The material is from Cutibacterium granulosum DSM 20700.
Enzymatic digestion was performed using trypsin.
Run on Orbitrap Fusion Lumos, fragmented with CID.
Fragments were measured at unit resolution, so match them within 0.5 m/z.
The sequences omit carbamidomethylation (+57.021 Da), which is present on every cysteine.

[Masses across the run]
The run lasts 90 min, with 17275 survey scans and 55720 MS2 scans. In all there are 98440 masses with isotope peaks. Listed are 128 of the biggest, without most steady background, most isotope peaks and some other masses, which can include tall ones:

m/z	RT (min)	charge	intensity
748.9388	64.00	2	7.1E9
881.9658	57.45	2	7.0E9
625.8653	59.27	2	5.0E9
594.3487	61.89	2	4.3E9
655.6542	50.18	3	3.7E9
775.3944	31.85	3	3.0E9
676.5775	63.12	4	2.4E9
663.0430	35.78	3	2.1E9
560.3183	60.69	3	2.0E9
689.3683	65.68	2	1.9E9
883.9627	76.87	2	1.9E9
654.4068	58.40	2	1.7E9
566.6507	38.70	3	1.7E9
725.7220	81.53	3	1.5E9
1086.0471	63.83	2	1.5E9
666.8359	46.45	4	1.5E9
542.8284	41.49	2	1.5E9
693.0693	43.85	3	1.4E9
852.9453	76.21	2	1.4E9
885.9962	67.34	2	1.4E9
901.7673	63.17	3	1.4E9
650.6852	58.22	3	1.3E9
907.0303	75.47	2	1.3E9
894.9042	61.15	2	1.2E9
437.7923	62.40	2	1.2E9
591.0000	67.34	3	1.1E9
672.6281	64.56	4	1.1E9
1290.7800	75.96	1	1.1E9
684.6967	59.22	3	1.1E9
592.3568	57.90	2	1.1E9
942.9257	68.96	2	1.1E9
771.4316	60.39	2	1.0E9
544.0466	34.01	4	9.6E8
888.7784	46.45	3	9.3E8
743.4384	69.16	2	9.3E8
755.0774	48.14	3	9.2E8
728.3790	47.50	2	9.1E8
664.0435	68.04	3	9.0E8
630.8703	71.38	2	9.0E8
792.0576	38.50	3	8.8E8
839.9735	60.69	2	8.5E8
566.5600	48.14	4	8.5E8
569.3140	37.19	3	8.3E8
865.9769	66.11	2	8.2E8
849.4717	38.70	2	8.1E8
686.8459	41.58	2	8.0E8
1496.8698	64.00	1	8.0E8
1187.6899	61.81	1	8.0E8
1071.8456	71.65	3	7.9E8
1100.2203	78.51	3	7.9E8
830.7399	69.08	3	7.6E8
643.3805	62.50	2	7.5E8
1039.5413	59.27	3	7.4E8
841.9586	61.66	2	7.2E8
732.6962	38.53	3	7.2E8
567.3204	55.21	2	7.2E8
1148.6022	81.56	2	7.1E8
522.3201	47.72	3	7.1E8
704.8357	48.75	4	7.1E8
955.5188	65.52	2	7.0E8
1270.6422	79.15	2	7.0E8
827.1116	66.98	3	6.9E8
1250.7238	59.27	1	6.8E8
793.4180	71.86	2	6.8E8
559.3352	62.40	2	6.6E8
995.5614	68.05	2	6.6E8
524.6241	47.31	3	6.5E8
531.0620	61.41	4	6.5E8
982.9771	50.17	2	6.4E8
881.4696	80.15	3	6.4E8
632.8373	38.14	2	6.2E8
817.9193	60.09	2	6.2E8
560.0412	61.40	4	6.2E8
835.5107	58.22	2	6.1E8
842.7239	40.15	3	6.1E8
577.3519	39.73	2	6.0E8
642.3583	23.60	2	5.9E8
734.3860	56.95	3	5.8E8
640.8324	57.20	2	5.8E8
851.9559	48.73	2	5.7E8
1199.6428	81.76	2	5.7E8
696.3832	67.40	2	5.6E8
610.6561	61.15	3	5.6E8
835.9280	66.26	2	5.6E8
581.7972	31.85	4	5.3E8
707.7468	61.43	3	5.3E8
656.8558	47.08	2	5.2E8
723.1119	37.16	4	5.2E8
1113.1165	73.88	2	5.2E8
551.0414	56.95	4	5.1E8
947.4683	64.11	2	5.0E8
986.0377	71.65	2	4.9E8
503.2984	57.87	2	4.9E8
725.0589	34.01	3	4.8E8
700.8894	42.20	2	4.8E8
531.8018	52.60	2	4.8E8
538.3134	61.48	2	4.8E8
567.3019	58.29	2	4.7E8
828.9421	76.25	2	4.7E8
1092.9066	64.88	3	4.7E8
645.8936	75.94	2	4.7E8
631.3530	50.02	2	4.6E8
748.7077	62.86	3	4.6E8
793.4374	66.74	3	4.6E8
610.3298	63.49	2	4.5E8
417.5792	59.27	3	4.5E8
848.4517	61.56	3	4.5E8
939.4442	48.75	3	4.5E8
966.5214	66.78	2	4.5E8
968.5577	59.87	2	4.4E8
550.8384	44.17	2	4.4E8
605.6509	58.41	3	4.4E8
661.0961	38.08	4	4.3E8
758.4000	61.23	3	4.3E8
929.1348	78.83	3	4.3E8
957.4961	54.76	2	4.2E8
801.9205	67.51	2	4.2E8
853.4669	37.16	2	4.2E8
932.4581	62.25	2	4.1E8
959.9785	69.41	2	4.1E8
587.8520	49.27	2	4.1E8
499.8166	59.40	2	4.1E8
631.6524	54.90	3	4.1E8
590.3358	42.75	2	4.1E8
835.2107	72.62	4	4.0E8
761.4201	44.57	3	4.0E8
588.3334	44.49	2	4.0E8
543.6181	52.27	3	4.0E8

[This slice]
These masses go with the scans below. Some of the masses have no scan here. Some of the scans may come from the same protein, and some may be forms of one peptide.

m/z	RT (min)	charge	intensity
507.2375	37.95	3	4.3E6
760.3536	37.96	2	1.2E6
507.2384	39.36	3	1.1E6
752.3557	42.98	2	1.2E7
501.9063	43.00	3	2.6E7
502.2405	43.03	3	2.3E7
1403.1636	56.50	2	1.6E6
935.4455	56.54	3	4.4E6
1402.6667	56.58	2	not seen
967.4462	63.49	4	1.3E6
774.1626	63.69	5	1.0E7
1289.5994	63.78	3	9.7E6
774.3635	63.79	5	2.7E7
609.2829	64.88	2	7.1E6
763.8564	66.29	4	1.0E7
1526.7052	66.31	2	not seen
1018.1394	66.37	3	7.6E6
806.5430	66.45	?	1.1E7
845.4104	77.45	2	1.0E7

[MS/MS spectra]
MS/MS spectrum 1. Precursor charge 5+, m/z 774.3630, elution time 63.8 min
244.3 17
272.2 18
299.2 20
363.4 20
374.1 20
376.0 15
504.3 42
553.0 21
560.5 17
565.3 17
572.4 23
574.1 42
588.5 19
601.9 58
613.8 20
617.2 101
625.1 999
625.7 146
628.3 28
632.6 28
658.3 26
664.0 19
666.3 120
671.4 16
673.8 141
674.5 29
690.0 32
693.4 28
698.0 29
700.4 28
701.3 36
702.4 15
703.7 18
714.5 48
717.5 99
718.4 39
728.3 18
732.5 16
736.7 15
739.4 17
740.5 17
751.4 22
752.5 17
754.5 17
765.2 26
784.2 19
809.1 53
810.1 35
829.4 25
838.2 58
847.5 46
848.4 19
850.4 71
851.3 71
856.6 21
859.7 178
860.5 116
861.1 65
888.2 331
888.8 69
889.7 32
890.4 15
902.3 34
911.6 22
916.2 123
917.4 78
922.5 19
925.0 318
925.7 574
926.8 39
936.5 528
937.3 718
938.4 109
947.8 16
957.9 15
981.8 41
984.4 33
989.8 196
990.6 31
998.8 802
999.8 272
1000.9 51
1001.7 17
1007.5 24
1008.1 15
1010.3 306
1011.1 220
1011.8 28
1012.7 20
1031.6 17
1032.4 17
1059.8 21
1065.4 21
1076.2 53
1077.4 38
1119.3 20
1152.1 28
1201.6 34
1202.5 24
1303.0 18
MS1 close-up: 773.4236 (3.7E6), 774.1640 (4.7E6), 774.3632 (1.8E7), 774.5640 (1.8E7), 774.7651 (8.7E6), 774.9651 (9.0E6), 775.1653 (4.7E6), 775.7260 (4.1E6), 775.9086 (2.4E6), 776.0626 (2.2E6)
Peptide matches:
1) GGLFHTSGHLPYYADTMFPPMLADEERDAEGNVTK as its M+1 isotope [0.65]
2) GGLFHTSGHLPYYADTMFPPMLADEERDAEGN[+0.9840]VTK [0.15]
3) something unlisted [0.20]
The extra dalton could be deamidation or an isotope peak.
Protein: Threonine--tRNA ligase (thrS, A0A9X5LV16), if the peptide is right
Peak labels (top candidate): 625.1: y17+++, 998.8: b18++, 936.5: y17++, 888.2: y16++, 925.0: b17++, 1010.3: y18++, 989.8: b18-H2O++ or y9, 859.7: b16++, 673.8: y18+++, 666.3: b18+++, 617.2: b17+++, 717.5: y13++ or y19+++, 701.3: y7-NH3, 1007.5: b10, 702.4: y7-NH3 M+1

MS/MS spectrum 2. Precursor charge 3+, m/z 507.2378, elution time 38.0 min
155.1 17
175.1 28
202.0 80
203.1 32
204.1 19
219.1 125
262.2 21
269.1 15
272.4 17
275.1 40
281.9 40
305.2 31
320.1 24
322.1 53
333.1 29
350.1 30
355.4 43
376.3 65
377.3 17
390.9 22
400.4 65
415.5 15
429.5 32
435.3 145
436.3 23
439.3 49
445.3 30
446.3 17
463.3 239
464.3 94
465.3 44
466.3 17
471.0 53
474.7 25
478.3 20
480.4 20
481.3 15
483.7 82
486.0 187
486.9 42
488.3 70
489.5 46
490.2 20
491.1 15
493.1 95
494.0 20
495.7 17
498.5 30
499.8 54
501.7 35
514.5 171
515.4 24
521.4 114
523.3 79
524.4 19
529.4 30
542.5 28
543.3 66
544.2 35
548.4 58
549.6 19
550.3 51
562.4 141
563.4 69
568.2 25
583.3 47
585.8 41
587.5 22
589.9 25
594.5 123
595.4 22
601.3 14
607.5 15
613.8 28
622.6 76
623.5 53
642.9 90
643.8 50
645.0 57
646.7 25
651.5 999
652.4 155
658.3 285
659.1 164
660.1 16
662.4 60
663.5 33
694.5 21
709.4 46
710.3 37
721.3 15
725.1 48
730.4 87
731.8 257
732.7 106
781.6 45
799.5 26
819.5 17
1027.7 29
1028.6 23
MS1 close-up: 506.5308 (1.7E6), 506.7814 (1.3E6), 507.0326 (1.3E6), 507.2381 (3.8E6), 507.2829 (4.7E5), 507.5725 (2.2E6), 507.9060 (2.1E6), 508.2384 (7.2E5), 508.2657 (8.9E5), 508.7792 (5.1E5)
Peptide matches:
1) AM[+15.9949]NCPMHNLIFR [0.99]
Protein: Threonine--tRNA ligase (thrS, A0A9X5LV16)
Peak labels: 651.5: y10++, 514.5: y8++, 435.3: y3, 219.1: b2, 594.5: y9++, 493.1: b4, 483.7: y11+++, 662.4: y5, 548.4: y4, 322.1: y2, 663.5: y5 M+1, 1027.7: y8, 333.1: b3, 175.1: y1, 799.5: y6, 436.3: y3 M+1, 1028.6: y8 M+1, 494.0: b4 M+1, 721.3: b6

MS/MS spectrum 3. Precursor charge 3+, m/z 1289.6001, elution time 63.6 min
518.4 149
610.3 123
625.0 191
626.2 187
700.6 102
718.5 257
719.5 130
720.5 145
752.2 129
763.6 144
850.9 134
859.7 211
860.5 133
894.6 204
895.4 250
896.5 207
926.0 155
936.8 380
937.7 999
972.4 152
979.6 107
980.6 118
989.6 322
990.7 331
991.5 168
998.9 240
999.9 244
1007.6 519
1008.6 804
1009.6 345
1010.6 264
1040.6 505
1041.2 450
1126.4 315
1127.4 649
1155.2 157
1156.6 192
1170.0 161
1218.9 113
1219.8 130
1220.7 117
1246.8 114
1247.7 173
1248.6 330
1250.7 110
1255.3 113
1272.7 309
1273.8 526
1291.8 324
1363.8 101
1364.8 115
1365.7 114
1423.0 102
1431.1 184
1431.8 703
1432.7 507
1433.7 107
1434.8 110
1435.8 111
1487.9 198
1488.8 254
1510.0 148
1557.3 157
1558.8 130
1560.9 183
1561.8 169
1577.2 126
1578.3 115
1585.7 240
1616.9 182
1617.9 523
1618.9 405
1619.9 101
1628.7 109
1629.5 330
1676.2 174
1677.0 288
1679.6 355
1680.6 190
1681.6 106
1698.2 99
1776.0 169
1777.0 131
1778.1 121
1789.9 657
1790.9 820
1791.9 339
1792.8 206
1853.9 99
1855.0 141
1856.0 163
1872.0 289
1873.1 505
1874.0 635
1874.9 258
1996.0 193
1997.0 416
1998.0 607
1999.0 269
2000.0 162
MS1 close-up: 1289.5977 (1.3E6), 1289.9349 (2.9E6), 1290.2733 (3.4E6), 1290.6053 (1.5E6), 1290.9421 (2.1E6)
Peptide matches:
1) GGLFHTSGHLPYYADTMFPPMLADEERDAEGNVTK [0.90]
Protein: Threonine--tRNA ligase (thrS, A0A9X5LV16)
Peak labels: 1007.6: b10, 936.8: y17++, 989.6: y9, 1126.4: y20++, 1872.0: y17, 718.5: y7, 998.9: b18++, 859.7: b16++, 894.6: b9, 1996.0: b18, 1616.9: b15, 1247.7: y11, 518.4: y5, 719.5: y7 M+1, 1218.9: y22++

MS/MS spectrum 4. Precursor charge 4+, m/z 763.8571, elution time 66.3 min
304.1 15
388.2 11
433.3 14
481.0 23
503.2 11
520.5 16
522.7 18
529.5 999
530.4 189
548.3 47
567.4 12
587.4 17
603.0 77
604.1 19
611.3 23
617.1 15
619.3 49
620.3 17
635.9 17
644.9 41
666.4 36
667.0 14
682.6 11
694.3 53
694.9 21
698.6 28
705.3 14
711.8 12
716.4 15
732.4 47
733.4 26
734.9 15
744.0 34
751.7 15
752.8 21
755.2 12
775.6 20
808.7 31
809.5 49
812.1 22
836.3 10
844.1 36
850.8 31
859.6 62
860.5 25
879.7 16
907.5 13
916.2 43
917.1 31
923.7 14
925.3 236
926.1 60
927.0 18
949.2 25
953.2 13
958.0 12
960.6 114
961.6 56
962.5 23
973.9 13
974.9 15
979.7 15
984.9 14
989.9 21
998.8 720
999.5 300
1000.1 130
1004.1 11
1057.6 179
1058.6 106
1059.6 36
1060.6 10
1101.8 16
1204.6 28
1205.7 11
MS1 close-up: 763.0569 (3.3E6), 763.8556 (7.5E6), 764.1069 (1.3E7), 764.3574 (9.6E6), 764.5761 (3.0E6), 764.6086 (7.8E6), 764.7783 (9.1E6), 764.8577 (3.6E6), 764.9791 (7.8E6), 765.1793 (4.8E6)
Relative to scan 3, this peptide measures about 814.38 Da lighter. Shared peaks include that scan's b16++ and b18++. Moved by the same mass, divided by the ion's charge: scan 3's y17 to 1057.6 (y9 here), y17++ to 529.5 (y9++ here).
Peptide matches:
1) GGLFHTSGHLPYYADTMFPPMLADEER [0.99]
Protein: Threonine--tRNA ligase (thrS, A0A9X5LV16)
Peak labels: 529.5: y9++, 998.8: b18++, 999.5: y26+++, 925.3: b17++, 1057.6: y9, 960.6: y8, 1058.6: y9 M+1, 603.0: y10++, 859.6: b16++, 961.6: y8 M+1, 619.3: y5, 732.4: y6, 548.3: y4, 1204.6: y10, 733.4: y6 M+1, 620.3: y5 M+1, 1205.7: y10 M+1

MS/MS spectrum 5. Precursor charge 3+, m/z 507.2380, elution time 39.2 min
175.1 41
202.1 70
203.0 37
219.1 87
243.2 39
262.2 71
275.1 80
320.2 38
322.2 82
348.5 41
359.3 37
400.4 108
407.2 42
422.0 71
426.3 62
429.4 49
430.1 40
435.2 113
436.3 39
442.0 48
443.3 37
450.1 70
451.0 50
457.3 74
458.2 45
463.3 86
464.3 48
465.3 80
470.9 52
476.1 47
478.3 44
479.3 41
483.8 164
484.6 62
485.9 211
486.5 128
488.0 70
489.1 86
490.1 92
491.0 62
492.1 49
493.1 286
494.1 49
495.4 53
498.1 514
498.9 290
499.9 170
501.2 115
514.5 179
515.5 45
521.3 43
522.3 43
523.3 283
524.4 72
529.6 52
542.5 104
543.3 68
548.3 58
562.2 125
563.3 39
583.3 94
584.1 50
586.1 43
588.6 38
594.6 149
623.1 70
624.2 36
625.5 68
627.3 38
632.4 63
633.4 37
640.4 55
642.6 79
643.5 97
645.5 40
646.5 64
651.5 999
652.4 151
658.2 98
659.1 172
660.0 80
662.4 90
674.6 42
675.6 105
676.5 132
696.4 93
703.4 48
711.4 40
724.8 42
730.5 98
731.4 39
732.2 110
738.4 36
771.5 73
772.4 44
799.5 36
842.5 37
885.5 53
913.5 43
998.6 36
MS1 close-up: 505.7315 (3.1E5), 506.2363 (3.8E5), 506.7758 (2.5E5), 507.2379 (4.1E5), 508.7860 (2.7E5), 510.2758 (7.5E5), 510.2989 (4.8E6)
The same precursor as scan 2. Shared peaks include scan 2's y3, y4, y5, y6, y8++, y9++, y10++ and y11+++.
Peptide matches:
1) AM[+15.9949]NCPMHNLIFR [0.99]
Protein: Threonine--tRNA ligase (thrS, A0A9X5LV16)
Peak labels: 651.5: y10++, 493.1: b4, 514.5: y8++, 483.8: y11+++, 594.6: y9++, 486.5: b8++, 562.2: a5, 501.2: precursor-H2O+++, 435.2: y3, 400.4: y6++, 662.4: y5, 219.1: b2, 322.2: y2, 548.3: y4, 494.1: b4 M+1, 175.1: y1, 436.3: y3 M+1, 799.5: y6

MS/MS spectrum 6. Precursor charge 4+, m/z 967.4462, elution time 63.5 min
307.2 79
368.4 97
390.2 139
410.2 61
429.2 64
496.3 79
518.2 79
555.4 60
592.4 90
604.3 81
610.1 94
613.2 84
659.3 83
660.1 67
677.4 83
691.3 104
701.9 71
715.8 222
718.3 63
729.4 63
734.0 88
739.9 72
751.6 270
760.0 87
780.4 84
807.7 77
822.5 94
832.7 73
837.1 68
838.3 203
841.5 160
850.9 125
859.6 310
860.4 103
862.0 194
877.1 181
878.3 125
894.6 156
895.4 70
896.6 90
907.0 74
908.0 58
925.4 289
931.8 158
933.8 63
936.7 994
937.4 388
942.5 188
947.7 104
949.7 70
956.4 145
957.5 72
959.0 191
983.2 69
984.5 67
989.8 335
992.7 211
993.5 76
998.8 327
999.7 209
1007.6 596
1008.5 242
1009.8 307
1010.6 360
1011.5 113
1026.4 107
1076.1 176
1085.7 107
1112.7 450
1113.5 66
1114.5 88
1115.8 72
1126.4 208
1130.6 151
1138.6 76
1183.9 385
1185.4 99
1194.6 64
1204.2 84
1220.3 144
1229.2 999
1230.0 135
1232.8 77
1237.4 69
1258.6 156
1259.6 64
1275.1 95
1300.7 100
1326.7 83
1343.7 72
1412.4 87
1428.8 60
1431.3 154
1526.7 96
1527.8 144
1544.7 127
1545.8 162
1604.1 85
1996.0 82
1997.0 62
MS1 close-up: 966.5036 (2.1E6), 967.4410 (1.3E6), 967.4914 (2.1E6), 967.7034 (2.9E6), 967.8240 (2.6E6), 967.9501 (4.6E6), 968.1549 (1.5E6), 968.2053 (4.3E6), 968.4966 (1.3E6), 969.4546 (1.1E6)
Same neutral mass as scan 3, at another charge and at about the same time. Shared peaks include that scan's b10, b16++, b18, b18++, y5, y7, y17++ and y20++.
Peptide matches:
1) GGLFHTSGHLPYYADTMFPPMLADEERDAEGNVTK [0.90]
Protein: Threonine--tRNA ligase (thrS, A0A9X5LV16)
Peak labels: 936.7: y17++, 1007.6: b10, 1183.9: y21++, 989.8: y9 or b18-H2O++, 998.8: b18++, 859.6: b16++, 1009.8: y18++, 925.4: b17++, 751.6: b14++, 1008.5: b10 M+1, 715.8: b13++, 1126.4: y20++, 894.6: b9, 1085.7: y29+++, 1300.7: y23++, 613.2: b6, 1996.0: b18, 518.2: y5, 307.2: b6++, 895.4: b9 M+1, 718.3: y7, 729.4: a8, 1997.0: b18 M+1

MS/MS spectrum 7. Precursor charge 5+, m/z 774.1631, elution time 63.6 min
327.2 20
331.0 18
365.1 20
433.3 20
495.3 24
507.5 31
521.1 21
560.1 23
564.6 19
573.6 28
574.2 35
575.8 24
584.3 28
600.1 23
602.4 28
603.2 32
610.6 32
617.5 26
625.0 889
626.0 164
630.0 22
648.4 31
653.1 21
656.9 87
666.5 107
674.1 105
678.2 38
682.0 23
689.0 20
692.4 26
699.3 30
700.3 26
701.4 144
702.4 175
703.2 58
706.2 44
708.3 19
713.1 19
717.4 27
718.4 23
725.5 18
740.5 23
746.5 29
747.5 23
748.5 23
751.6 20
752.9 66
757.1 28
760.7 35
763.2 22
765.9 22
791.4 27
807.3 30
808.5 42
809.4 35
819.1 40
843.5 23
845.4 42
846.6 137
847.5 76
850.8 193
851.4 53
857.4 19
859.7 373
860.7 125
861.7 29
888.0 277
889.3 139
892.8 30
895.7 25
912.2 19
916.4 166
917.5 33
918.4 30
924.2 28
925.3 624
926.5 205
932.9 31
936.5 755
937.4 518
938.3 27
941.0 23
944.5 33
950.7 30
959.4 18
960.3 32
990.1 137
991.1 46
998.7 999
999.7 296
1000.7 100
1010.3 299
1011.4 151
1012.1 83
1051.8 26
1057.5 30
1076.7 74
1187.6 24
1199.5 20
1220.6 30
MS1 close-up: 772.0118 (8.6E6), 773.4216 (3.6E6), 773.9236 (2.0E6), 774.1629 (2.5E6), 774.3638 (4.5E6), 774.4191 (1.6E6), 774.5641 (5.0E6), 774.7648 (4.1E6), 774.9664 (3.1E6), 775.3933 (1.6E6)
Same neutral mass as scan 3, in a different charge state and at about the same time. Shared peaks include scan 3's b16++, b18++ and y17++.
Peptide matches:
1) GGLFHTSGHLPYYADTMFPPMLADEERDAEGNVTK [0.90]
Protein: Threonine--tRNA ligase (thrS, A0A9X5LV16)
Peak labels: 998.7: b18++, 625.0: y17+++, 936.5: y17++, 925.3: b17++, 859.7: b16++, 1010.3: y18++, 888.0: y16++, 701.4: y7-NH3, 674.1: y18+++

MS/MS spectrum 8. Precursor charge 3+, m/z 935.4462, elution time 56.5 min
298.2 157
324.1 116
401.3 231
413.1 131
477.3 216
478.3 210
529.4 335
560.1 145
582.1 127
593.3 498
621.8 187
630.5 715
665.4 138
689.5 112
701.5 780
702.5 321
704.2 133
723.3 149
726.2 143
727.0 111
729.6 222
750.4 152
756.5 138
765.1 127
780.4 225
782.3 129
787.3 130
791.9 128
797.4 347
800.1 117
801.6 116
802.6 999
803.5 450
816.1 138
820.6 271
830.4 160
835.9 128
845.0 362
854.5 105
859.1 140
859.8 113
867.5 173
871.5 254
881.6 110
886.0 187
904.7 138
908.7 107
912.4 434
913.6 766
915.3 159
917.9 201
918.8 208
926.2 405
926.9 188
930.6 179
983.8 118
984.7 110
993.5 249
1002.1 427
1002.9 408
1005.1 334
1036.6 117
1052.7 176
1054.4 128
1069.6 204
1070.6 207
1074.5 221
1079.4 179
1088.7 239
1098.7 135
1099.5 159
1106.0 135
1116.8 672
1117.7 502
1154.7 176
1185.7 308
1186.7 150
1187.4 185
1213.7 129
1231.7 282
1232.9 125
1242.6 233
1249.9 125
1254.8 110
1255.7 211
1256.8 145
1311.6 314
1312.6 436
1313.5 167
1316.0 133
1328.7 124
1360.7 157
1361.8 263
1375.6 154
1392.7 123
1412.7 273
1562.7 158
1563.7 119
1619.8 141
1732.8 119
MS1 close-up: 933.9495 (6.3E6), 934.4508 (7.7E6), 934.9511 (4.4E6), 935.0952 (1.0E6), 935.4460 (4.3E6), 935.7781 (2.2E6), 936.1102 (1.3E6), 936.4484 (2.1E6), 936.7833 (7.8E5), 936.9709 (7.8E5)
Peptide matches:
1) DDDKHADKFIGSDEDWQTATQILR [0.99]
Protein: Threonine--tRNA ligase (thrS, A0A9X5LV16)
Peak labels: 802.6: y7, 701.5: y6, 913.6: y8-NH3, 630.5: y5, 1116.8: y9, 1117.7: y9 M+1, 593.3: b5-H2O or b10++, 803.5: y7 M+1, 1002.1: b17++, 845.0: b15++, 797.4: b7, 529.4: y4, 702.5: y6 M+1, 1311.6: b12-H2O, 1185.7: b10, 1231.7: y10, 1242.6: b11, 401.3: y3, 780.4: b7-NH3, 621.8: b11++, 930.6: y8, 1052.7: b18++, 1360.7: y11, 1186.7: b10 M+1, 1619.8: y14, 665.4: b12++ or b6-NH3, 1098.7: y9-H2O, 1316.0: b23++, 1213.7: y10-H2O, 835.9: b15-H2O++, 1232.9: y10 M+1, 1732.8: y15

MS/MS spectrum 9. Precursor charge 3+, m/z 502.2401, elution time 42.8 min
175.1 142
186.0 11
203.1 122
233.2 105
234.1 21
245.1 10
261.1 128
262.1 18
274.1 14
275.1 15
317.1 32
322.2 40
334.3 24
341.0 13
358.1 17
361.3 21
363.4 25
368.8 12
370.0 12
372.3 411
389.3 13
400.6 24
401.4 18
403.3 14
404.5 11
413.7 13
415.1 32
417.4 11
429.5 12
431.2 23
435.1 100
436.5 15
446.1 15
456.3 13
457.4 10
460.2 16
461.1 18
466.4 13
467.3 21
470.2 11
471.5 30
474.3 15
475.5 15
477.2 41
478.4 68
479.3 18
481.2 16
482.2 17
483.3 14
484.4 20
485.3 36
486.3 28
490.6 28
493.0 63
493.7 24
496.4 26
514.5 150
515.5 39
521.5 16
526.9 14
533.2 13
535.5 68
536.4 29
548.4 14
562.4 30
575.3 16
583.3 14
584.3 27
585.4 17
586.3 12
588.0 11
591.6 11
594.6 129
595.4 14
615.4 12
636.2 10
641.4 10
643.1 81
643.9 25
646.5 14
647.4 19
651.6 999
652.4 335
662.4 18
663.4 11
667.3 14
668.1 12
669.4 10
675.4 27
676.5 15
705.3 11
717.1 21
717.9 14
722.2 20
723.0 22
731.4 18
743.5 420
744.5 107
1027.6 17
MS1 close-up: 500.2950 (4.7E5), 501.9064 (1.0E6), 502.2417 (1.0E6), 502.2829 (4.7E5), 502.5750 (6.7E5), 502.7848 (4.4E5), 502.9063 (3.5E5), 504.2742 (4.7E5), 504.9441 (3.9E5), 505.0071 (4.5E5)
Peptide matches:
1) AMNCPMHNLIFR as its M+1 isotope [0.99]
Protein: Threonine--tRNA ligase (thrS, A0A9X5LV16)
Peak labels: 651.6: y10++, 514.5: y8++, 175.1: y1 or a2, 594.6: y9++, 203.1: b2, 435.1: y3, 643.1: y10-NH3++, 477.2: b4, 322.2: y2, 317.1: b3, 717.1: y11++

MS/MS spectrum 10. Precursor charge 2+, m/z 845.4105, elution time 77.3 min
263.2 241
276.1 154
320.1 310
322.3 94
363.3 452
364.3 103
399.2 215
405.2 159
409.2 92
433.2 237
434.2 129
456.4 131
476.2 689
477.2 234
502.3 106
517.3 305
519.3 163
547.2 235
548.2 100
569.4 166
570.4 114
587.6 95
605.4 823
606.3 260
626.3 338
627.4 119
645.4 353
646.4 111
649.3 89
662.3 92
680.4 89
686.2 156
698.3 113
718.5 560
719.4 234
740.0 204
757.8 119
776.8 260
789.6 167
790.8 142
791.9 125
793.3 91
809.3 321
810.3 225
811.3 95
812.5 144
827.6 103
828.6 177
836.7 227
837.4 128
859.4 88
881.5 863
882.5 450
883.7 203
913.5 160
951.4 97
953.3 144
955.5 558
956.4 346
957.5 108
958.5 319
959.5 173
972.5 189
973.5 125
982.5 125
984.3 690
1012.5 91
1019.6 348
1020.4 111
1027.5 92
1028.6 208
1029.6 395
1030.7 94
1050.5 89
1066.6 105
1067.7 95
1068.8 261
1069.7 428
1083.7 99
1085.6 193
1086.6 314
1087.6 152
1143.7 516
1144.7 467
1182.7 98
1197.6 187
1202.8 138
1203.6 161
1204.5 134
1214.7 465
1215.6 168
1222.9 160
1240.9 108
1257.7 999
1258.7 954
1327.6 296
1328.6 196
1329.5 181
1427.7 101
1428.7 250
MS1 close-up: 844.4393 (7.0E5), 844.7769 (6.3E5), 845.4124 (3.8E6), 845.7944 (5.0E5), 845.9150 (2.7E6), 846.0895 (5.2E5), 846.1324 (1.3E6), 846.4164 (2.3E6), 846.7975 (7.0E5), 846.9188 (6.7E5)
Peptide matches:
1) DFGLNDFYLELSTR [0.99]
Protein: Threonine--tRNA ligase (thrS, A0A9X5LV16)
Peak labels: 1257.7: y10, 1258.7: y10 M+1, 881.5: y7, 605.4: y5, 476.2: y4, 718.5: y6, 1143.7: y9, 1144.7: y9 M+1, 1214.7: b10, 363.3: y3, 882.5: y7 M+1, 645.4: b6-NH3, 809.3: b7, 320.1: b3, 1327.6: b11, 606.3: y5 M+1, 263.2: b2, 433.2: b4, 547.2: b5, 719.4: y6 M+1, 477.2: y4 M+1, 836.7: precursor-H2O++, 1028.6: y8, 1328.6: b11 M+1, 1085.6: b9, 972.5: b8, 1215.6: b10 M+1, 519.3: a5, 276.1: y2, 973.5: b8 M+1, 646.4: b6-NH3 M+1, 364.3: y3 M+1, 1427.7: y12, 548.2: b5 M+1, 662.3: b6

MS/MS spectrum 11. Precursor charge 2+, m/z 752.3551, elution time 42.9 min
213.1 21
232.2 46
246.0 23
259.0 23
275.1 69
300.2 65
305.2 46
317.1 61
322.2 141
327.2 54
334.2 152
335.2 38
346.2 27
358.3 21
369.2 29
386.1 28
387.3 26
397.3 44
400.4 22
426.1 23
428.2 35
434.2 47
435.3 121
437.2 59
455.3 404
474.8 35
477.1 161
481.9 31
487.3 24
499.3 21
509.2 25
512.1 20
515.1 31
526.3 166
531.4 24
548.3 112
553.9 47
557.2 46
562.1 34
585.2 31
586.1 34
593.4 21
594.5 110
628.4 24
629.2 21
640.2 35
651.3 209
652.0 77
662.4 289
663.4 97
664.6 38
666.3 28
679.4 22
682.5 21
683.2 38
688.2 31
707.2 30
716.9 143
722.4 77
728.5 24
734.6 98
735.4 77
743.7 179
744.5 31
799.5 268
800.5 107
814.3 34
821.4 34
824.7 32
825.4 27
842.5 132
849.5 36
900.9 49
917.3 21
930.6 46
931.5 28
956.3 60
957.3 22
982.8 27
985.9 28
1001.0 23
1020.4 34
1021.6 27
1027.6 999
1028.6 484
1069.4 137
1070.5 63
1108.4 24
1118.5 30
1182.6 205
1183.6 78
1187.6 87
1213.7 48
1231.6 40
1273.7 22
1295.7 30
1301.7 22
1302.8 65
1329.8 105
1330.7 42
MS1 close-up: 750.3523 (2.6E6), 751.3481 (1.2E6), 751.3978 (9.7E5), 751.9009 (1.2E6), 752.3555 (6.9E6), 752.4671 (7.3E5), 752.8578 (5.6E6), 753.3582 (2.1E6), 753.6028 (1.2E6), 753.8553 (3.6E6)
Against scan 2, the neutral mass is about 16.00 Da lighter. Shared peaks include that scan's y2, y3, y4, y5, y6, y8, y9++ and y10++. Moved by the same mass: scan 2's b3 to 317.1, b4 to 477.1.
Peptide matches:
1) AMNCPMHNLIFR [0.99]
Protein: Threonine--tRNA ligase (thrS, A0A9X5LV16)
Peak labels: 1027.6: y8, 1028.6: y8 M+1, 662.4: y5, 799.5: y6, 651.3: y10++, 1182.6: b10, 743.7: precursor-H2O++, 526.3: b9-H2O++, 477.1: b4, 716.9: y11++, 322.2: y2, 1069.4: b9, 842.5: b7, 435.3: y3, 548.3: y4, 594.5: y9++, 800.5: y6 M+1, 1329.8: b11, 663.4: y5 M+1, 1187.6: y9, 1183.6: b10 M+1, 300.2: b3-NH3, 1070.5: b9 M+1, 317.1: b3, 956.3: b8, 930.6: y7, 305.2: y2-NH3, 557.2: b5-NH3, 1330.7: b11 M+1, 814.3: a7, 931.5: y7 M+1, 825.4: b7-NH3, 531.4: y4-NH3, 957.3: b8 M+1

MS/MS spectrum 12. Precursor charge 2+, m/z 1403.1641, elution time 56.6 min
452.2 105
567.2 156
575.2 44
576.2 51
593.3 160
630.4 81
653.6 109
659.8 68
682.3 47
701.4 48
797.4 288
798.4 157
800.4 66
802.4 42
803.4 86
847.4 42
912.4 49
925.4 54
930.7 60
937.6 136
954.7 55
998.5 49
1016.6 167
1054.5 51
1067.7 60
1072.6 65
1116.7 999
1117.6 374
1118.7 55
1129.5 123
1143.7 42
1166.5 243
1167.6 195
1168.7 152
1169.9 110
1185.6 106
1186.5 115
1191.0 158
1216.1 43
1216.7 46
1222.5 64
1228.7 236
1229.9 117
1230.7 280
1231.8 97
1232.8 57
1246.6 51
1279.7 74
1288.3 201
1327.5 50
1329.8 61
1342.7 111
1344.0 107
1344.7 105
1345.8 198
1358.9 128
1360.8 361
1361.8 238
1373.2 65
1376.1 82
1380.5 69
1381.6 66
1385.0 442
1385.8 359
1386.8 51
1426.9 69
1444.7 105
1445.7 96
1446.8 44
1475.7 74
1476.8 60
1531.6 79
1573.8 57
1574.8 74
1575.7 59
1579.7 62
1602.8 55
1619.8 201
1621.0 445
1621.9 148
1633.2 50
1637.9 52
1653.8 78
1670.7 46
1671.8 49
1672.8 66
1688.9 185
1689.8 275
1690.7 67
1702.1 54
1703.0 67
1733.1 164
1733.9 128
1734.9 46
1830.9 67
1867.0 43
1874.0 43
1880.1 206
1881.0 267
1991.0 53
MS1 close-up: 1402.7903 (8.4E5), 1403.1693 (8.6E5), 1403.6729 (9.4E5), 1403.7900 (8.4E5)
Peptide matches:
1) DDDKHADKFIGSDEDWQTATQILR as its M+1 isotope [0.90]
2) DDDKHADKFIGSDEDWQ[+0.9840]TATQILR [0.05]
The extra dalton could be deamidation or an isotope peak.
Protein: Threonine--tRNA ligase (thrS, A0A9X5LV16)
Peak labels (top candidate): 1116.7: y9, 1117.6: y9 M+1, 1360.8: y11, 797.4: b7, 1881.0: y16 M+1, 1166.5: y20++, 1361.8: y11 M+1, 1880.1: y16, 1619.8: y14, 1688.9: b15, 1733.1: y15, 593.3: b5-H2O, 798.4: b7 M+1, 1733.9: y15 M+1, 1342.7: y11-H2O, 1185.6: b10, 1444.7: b13, 1445.7: b13 M+1, 630.4: y5, 1475.7: y12, 1426.9: b13-H2O, 1072.6: b9, 1329.8: b12, 1476.8: y12 M+1, 930.7: y8, 1573.8: b14, 1602.8: y14-NH3, 925.4: b8, 1054.5: b9-H2O, 701.4: y6, 682.3: b6, 1670.7: b15-H2O, 802.4: y7

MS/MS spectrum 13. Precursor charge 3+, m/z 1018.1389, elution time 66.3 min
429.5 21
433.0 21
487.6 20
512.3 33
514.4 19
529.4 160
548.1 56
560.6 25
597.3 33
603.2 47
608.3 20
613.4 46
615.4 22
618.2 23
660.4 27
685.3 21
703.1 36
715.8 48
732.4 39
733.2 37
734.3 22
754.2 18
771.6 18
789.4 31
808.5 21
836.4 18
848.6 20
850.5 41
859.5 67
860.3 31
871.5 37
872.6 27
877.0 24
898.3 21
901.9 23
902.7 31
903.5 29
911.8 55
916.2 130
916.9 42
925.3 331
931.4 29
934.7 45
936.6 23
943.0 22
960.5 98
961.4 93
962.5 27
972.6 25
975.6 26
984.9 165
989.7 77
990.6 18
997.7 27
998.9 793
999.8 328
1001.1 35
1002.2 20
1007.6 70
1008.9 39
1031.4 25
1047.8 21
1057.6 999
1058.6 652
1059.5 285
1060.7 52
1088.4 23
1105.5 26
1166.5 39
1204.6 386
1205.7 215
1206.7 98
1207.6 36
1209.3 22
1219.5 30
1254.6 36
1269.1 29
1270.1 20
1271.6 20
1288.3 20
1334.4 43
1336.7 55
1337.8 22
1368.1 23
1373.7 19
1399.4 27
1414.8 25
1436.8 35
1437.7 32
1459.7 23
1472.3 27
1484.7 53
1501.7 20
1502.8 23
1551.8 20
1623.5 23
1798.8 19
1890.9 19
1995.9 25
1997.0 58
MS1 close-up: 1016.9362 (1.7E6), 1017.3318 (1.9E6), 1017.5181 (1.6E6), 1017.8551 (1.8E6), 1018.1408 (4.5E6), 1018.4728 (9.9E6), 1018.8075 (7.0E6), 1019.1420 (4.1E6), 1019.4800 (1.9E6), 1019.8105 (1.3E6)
Same neutral mass as scan 4, at another charge and at about the same time. Shared peaks include scan 4's b16++, b17++, b18++, y6, y8, y9, y9++ and y10.
Peptide matches:
1) GGLFHTSGHLPYYADTMFPPMLADEER [0.99]
Protein: Threonine--tRNA ligase (thrS, A0A9X5LV16)
Peak labels: 1057.6: y9, 998.9: b18++, 1058.6: y9 M+1, 1204.6: y10, 925.3: b17++, 1205.7: y10 M+1, 529.4: y9++, 916.2: b17-H2O++, 960.5: y8, 1007.6: b10, 859.5: b16++, 613.4: b6, 732.4: y6, 1436.8: y12, 512.3: b5, 1437.7: y12 M+1, 1995.9: b18, 1501.7: b14

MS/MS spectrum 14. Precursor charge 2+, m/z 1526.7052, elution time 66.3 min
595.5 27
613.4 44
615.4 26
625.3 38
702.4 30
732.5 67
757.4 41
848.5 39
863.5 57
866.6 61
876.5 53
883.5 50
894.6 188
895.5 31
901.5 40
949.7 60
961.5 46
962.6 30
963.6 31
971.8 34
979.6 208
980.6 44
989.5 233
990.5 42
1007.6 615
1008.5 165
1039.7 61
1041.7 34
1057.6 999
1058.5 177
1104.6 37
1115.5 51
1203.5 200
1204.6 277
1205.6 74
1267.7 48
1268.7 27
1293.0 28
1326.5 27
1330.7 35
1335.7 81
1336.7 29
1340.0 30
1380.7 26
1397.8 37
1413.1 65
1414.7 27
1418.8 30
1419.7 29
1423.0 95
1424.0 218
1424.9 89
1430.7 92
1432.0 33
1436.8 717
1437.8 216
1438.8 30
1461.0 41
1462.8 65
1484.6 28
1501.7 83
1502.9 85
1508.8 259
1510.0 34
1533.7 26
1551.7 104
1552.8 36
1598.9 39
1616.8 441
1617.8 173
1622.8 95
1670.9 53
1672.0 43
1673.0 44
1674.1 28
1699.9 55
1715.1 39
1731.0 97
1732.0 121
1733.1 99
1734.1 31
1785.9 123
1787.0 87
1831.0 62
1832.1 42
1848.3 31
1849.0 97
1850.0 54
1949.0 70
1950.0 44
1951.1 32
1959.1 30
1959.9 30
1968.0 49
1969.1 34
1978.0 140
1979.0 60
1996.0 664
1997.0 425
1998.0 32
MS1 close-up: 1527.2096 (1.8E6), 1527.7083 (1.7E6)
The same neutral mass as scan 13, in a different charge state and at about the same time. Recurring here: scan 13's b6, b10, b14, b18, y6, y9, y10 and y12.
Peptide matches:
1) GGLFHTSGHLPYYADTMFPPMLADEER [0.99]
Protein: Threonine--tRNA ligase (thrS, A0A9X5LV16)
Peak labels: 1057.6: y9, 1436.8: y12, 1996.0: b18, 1007.6: b10, 1616.8: b15, 1997.0: b18 M+1, 1204.6: y10, 989.5: b10-H2O, 1437.8: y12 M+1, 979.6: a10, 894.6: b9, 1058.5: y9 M+1, 1617.8: b15 M+1, 1008.5: b10 M+1, 1978.0: b18-H2O, 1785.9: y15, 1551.7: y13, 1849.0: b17, 1622.8: y14, 1430.7: b13, 1787.0: y15 M+1, 1502.9: b14 M+1, 1501.7: b14, 1335.7: y11, 1205.6: y10 M+1, 1949.0: y16, 732.5: y6, 1831.0: b17-H2O, 866.6: a9, 1979.0: b18-H2O M+1, 863.5: y7, 1699.9: b16-H2O, 1850.0: b17 M+1, 876.5: b9-H2O, 1968.0: a18, 1267.7: b12, 613.4: b6, 1950.0: y16 M+1, 1832.1: b17-H2O M+1, 990.5: b10-H2O M+1, 757.4: b8, 1598.9: b15-H2O, 1104.6: b11, 1552.8: y13 M+1, 895.5: b9 M+1, 1418.8: y12-H2O, 1336.7: y11 M+1, 595.5: b6-H2O, 1268.7: b12 M+1, 1533.7: y13-H2O

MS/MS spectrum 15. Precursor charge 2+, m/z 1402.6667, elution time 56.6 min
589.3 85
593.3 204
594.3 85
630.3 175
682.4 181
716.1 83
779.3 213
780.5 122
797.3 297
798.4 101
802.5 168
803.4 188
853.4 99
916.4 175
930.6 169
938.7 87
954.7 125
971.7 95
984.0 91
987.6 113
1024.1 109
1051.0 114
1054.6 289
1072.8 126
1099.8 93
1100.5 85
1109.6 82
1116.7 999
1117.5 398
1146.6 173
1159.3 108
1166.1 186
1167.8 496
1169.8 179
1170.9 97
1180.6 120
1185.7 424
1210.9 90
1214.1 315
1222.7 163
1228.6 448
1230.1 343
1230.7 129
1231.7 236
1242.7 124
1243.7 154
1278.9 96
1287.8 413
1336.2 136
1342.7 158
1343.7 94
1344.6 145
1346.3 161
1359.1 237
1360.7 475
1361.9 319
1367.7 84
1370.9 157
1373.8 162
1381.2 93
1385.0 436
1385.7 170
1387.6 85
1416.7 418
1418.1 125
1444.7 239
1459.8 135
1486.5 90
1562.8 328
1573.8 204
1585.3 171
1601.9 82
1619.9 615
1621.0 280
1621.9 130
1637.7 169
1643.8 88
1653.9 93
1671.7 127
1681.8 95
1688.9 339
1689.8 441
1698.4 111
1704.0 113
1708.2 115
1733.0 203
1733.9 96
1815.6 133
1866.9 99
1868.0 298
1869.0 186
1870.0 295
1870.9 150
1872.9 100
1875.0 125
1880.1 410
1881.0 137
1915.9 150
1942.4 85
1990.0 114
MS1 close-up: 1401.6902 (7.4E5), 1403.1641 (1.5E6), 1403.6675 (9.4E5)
The same neutral mass as scan 8, at another charge and at about the same time. The peaks in common include scan 8's y5, y7, y8, y9, y10, y11, y14 and y15.
Peptide matches:
1) DDDKHADKFIGSDEDWQTATQILR [0.99]
Protein: Threonine--tRNA ligase (thrS, A0A9X5LV16)
Peak labels: 1116.7: y9, 1619.9: y14, 1167.8: b10-H2O, 1360.7: y11, 1689.8: b15 M+1, 1185.7: b10, 1287.8: y22++, 1880.1: y16, 1117.5: y9 M+1, 1230.1: y21++, 1688.9: b15, 1562.8: y13, 797.3: b7, 1054.6: b9-H2O, 1621.0: y14 M+1, 1444.7: b13, 1231.7: y10, 779.3: b7-H2O, 1573.8: b14, 593.3: b5-H2O, 1733.0: y15, 1166.1: y20++, 682.4: b6, 630.3: y5, 930.6: y8, 802.5: y7, 1342.7: y11-H2O, 1881.0: y16 M+1, 1671.7: b15-NH3, 1875.0: b16, 1242.7: b11, 798.4: b7 M+1, 1733.9: y15 M+1, 1343.7: y11-H2O M+1

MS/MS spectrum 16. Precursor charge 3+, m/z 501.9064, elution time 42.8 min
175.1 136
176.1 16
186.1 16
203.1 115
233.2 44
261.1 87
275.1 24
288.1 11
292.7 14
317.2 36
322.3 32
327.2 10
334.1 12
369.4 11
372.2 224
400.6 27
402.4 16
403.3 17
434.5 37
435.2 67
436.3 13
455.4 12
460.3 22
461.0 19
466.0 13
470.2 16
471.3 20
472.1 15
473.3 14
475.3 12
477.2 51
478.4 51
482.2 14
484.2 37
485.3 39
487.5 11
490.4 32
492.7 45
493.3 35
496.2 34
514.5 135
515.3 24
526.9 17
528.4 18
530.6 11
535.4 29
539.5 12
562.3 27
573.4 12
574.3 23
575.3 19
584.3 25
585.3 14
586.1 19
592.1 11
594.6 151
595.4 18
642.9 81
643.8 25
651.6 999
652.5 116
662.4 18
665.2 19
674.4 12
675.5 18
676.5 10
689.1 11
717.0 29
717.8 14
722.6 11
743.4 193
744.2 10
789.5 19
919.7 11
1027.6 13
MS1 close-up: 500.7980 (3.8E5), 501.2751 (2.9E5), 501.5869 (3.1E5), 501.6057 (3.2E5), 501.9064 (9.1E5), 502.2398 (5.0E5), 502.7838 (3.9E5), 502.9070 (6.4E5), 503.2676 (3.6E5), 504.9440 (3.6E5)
Same neutral mass as scan 11, in a different charge state and at about the same time. Shared peaks include scan 11's b3, b4, y2, y3, y9++, y10++ and y11++.
Peptide matches:
1) AMNCPMHNLIFR [0.99]
Protein: Threonine--tRNA ligase (thrS, A0A9X5LV16)
Peak labels: 651.6: y10++, 594.6: y9++, 175.1: y1, 514.5: y8++, 203.1: b2, 435.2: y3, 477.2: b4, 317.2: b3, 322.3: y2, 535.4: b9++, 717.0: y11++, 574.3: b5, 436.3: y3 M+1

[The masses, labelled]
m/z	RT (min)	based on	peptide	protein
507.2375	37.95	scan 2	AM[+15.9949]NCPMHNLIFR	thrS
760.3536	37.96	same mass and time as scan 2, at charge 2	AM[+15.9949]NCPMHNLIFR	thrS
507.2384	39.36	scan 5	AM[+15.9949]NCPMHNLIFR	thrS
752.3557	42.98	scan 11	AMNCPMHNLIFR	thrS
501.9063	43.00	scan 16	AMNCPMHNLIFR	thrS
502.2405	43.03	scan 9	AMNCPMHNLIFR as its M+1 isotope	thrS
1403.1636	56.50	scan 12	DDDKHADKFIGSDEDWQTATQILR as its M+1 isotope	thrS
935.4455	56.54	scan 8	DDDKHADKFIGSDEDWQTATQILR	thrS
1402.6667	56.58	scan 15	DDDKHADKFIGSDEDWQTATQILR	thrS
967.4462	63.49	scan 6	GGLFHTSGHLPYYADTMFPPMLADEERDAEGNVTK	thrS
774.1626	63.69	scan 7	GGLFHTSGHLPYYADTMFPPMLADEERDAEGNVTK	thrS
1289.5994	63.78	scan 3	GGLFHTSGHLPYYADTMFPPMLADEERDAEGNVTK	thrS
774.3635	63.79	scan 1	GGLFHTSGHLPYYADTMFPPMLADEERDAEGNVTK as its M+1 isotope (uncertain)	thrS, if the peptide is right
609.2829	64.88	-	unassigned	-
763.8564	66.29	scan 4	GGLFHTSGHLPYYADTMFPPMLADEER	thrS
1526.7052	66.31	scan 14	GGLFHTSGHLPYYADTMFPPMLADEER	thrS
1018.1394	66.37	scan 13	GGLFHTSGHLPYYADTMFPPMLADEER	thrS
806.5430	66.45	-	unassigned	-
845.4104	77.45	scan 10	DFGLNDFYLELSTR	thrS

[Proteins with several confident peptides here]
- Scans 2, 3, 4, 5, 6, 7, 8, 9, 10, 11, 12, 13, 14, 15 and 16: 5 peptides of Threonine--tRNA ligase (thrS, A0A9X5LV16). These scans cover residues 316-350, 359-370 and 438-475 of its 683 residues. Scan 1 may belong here too.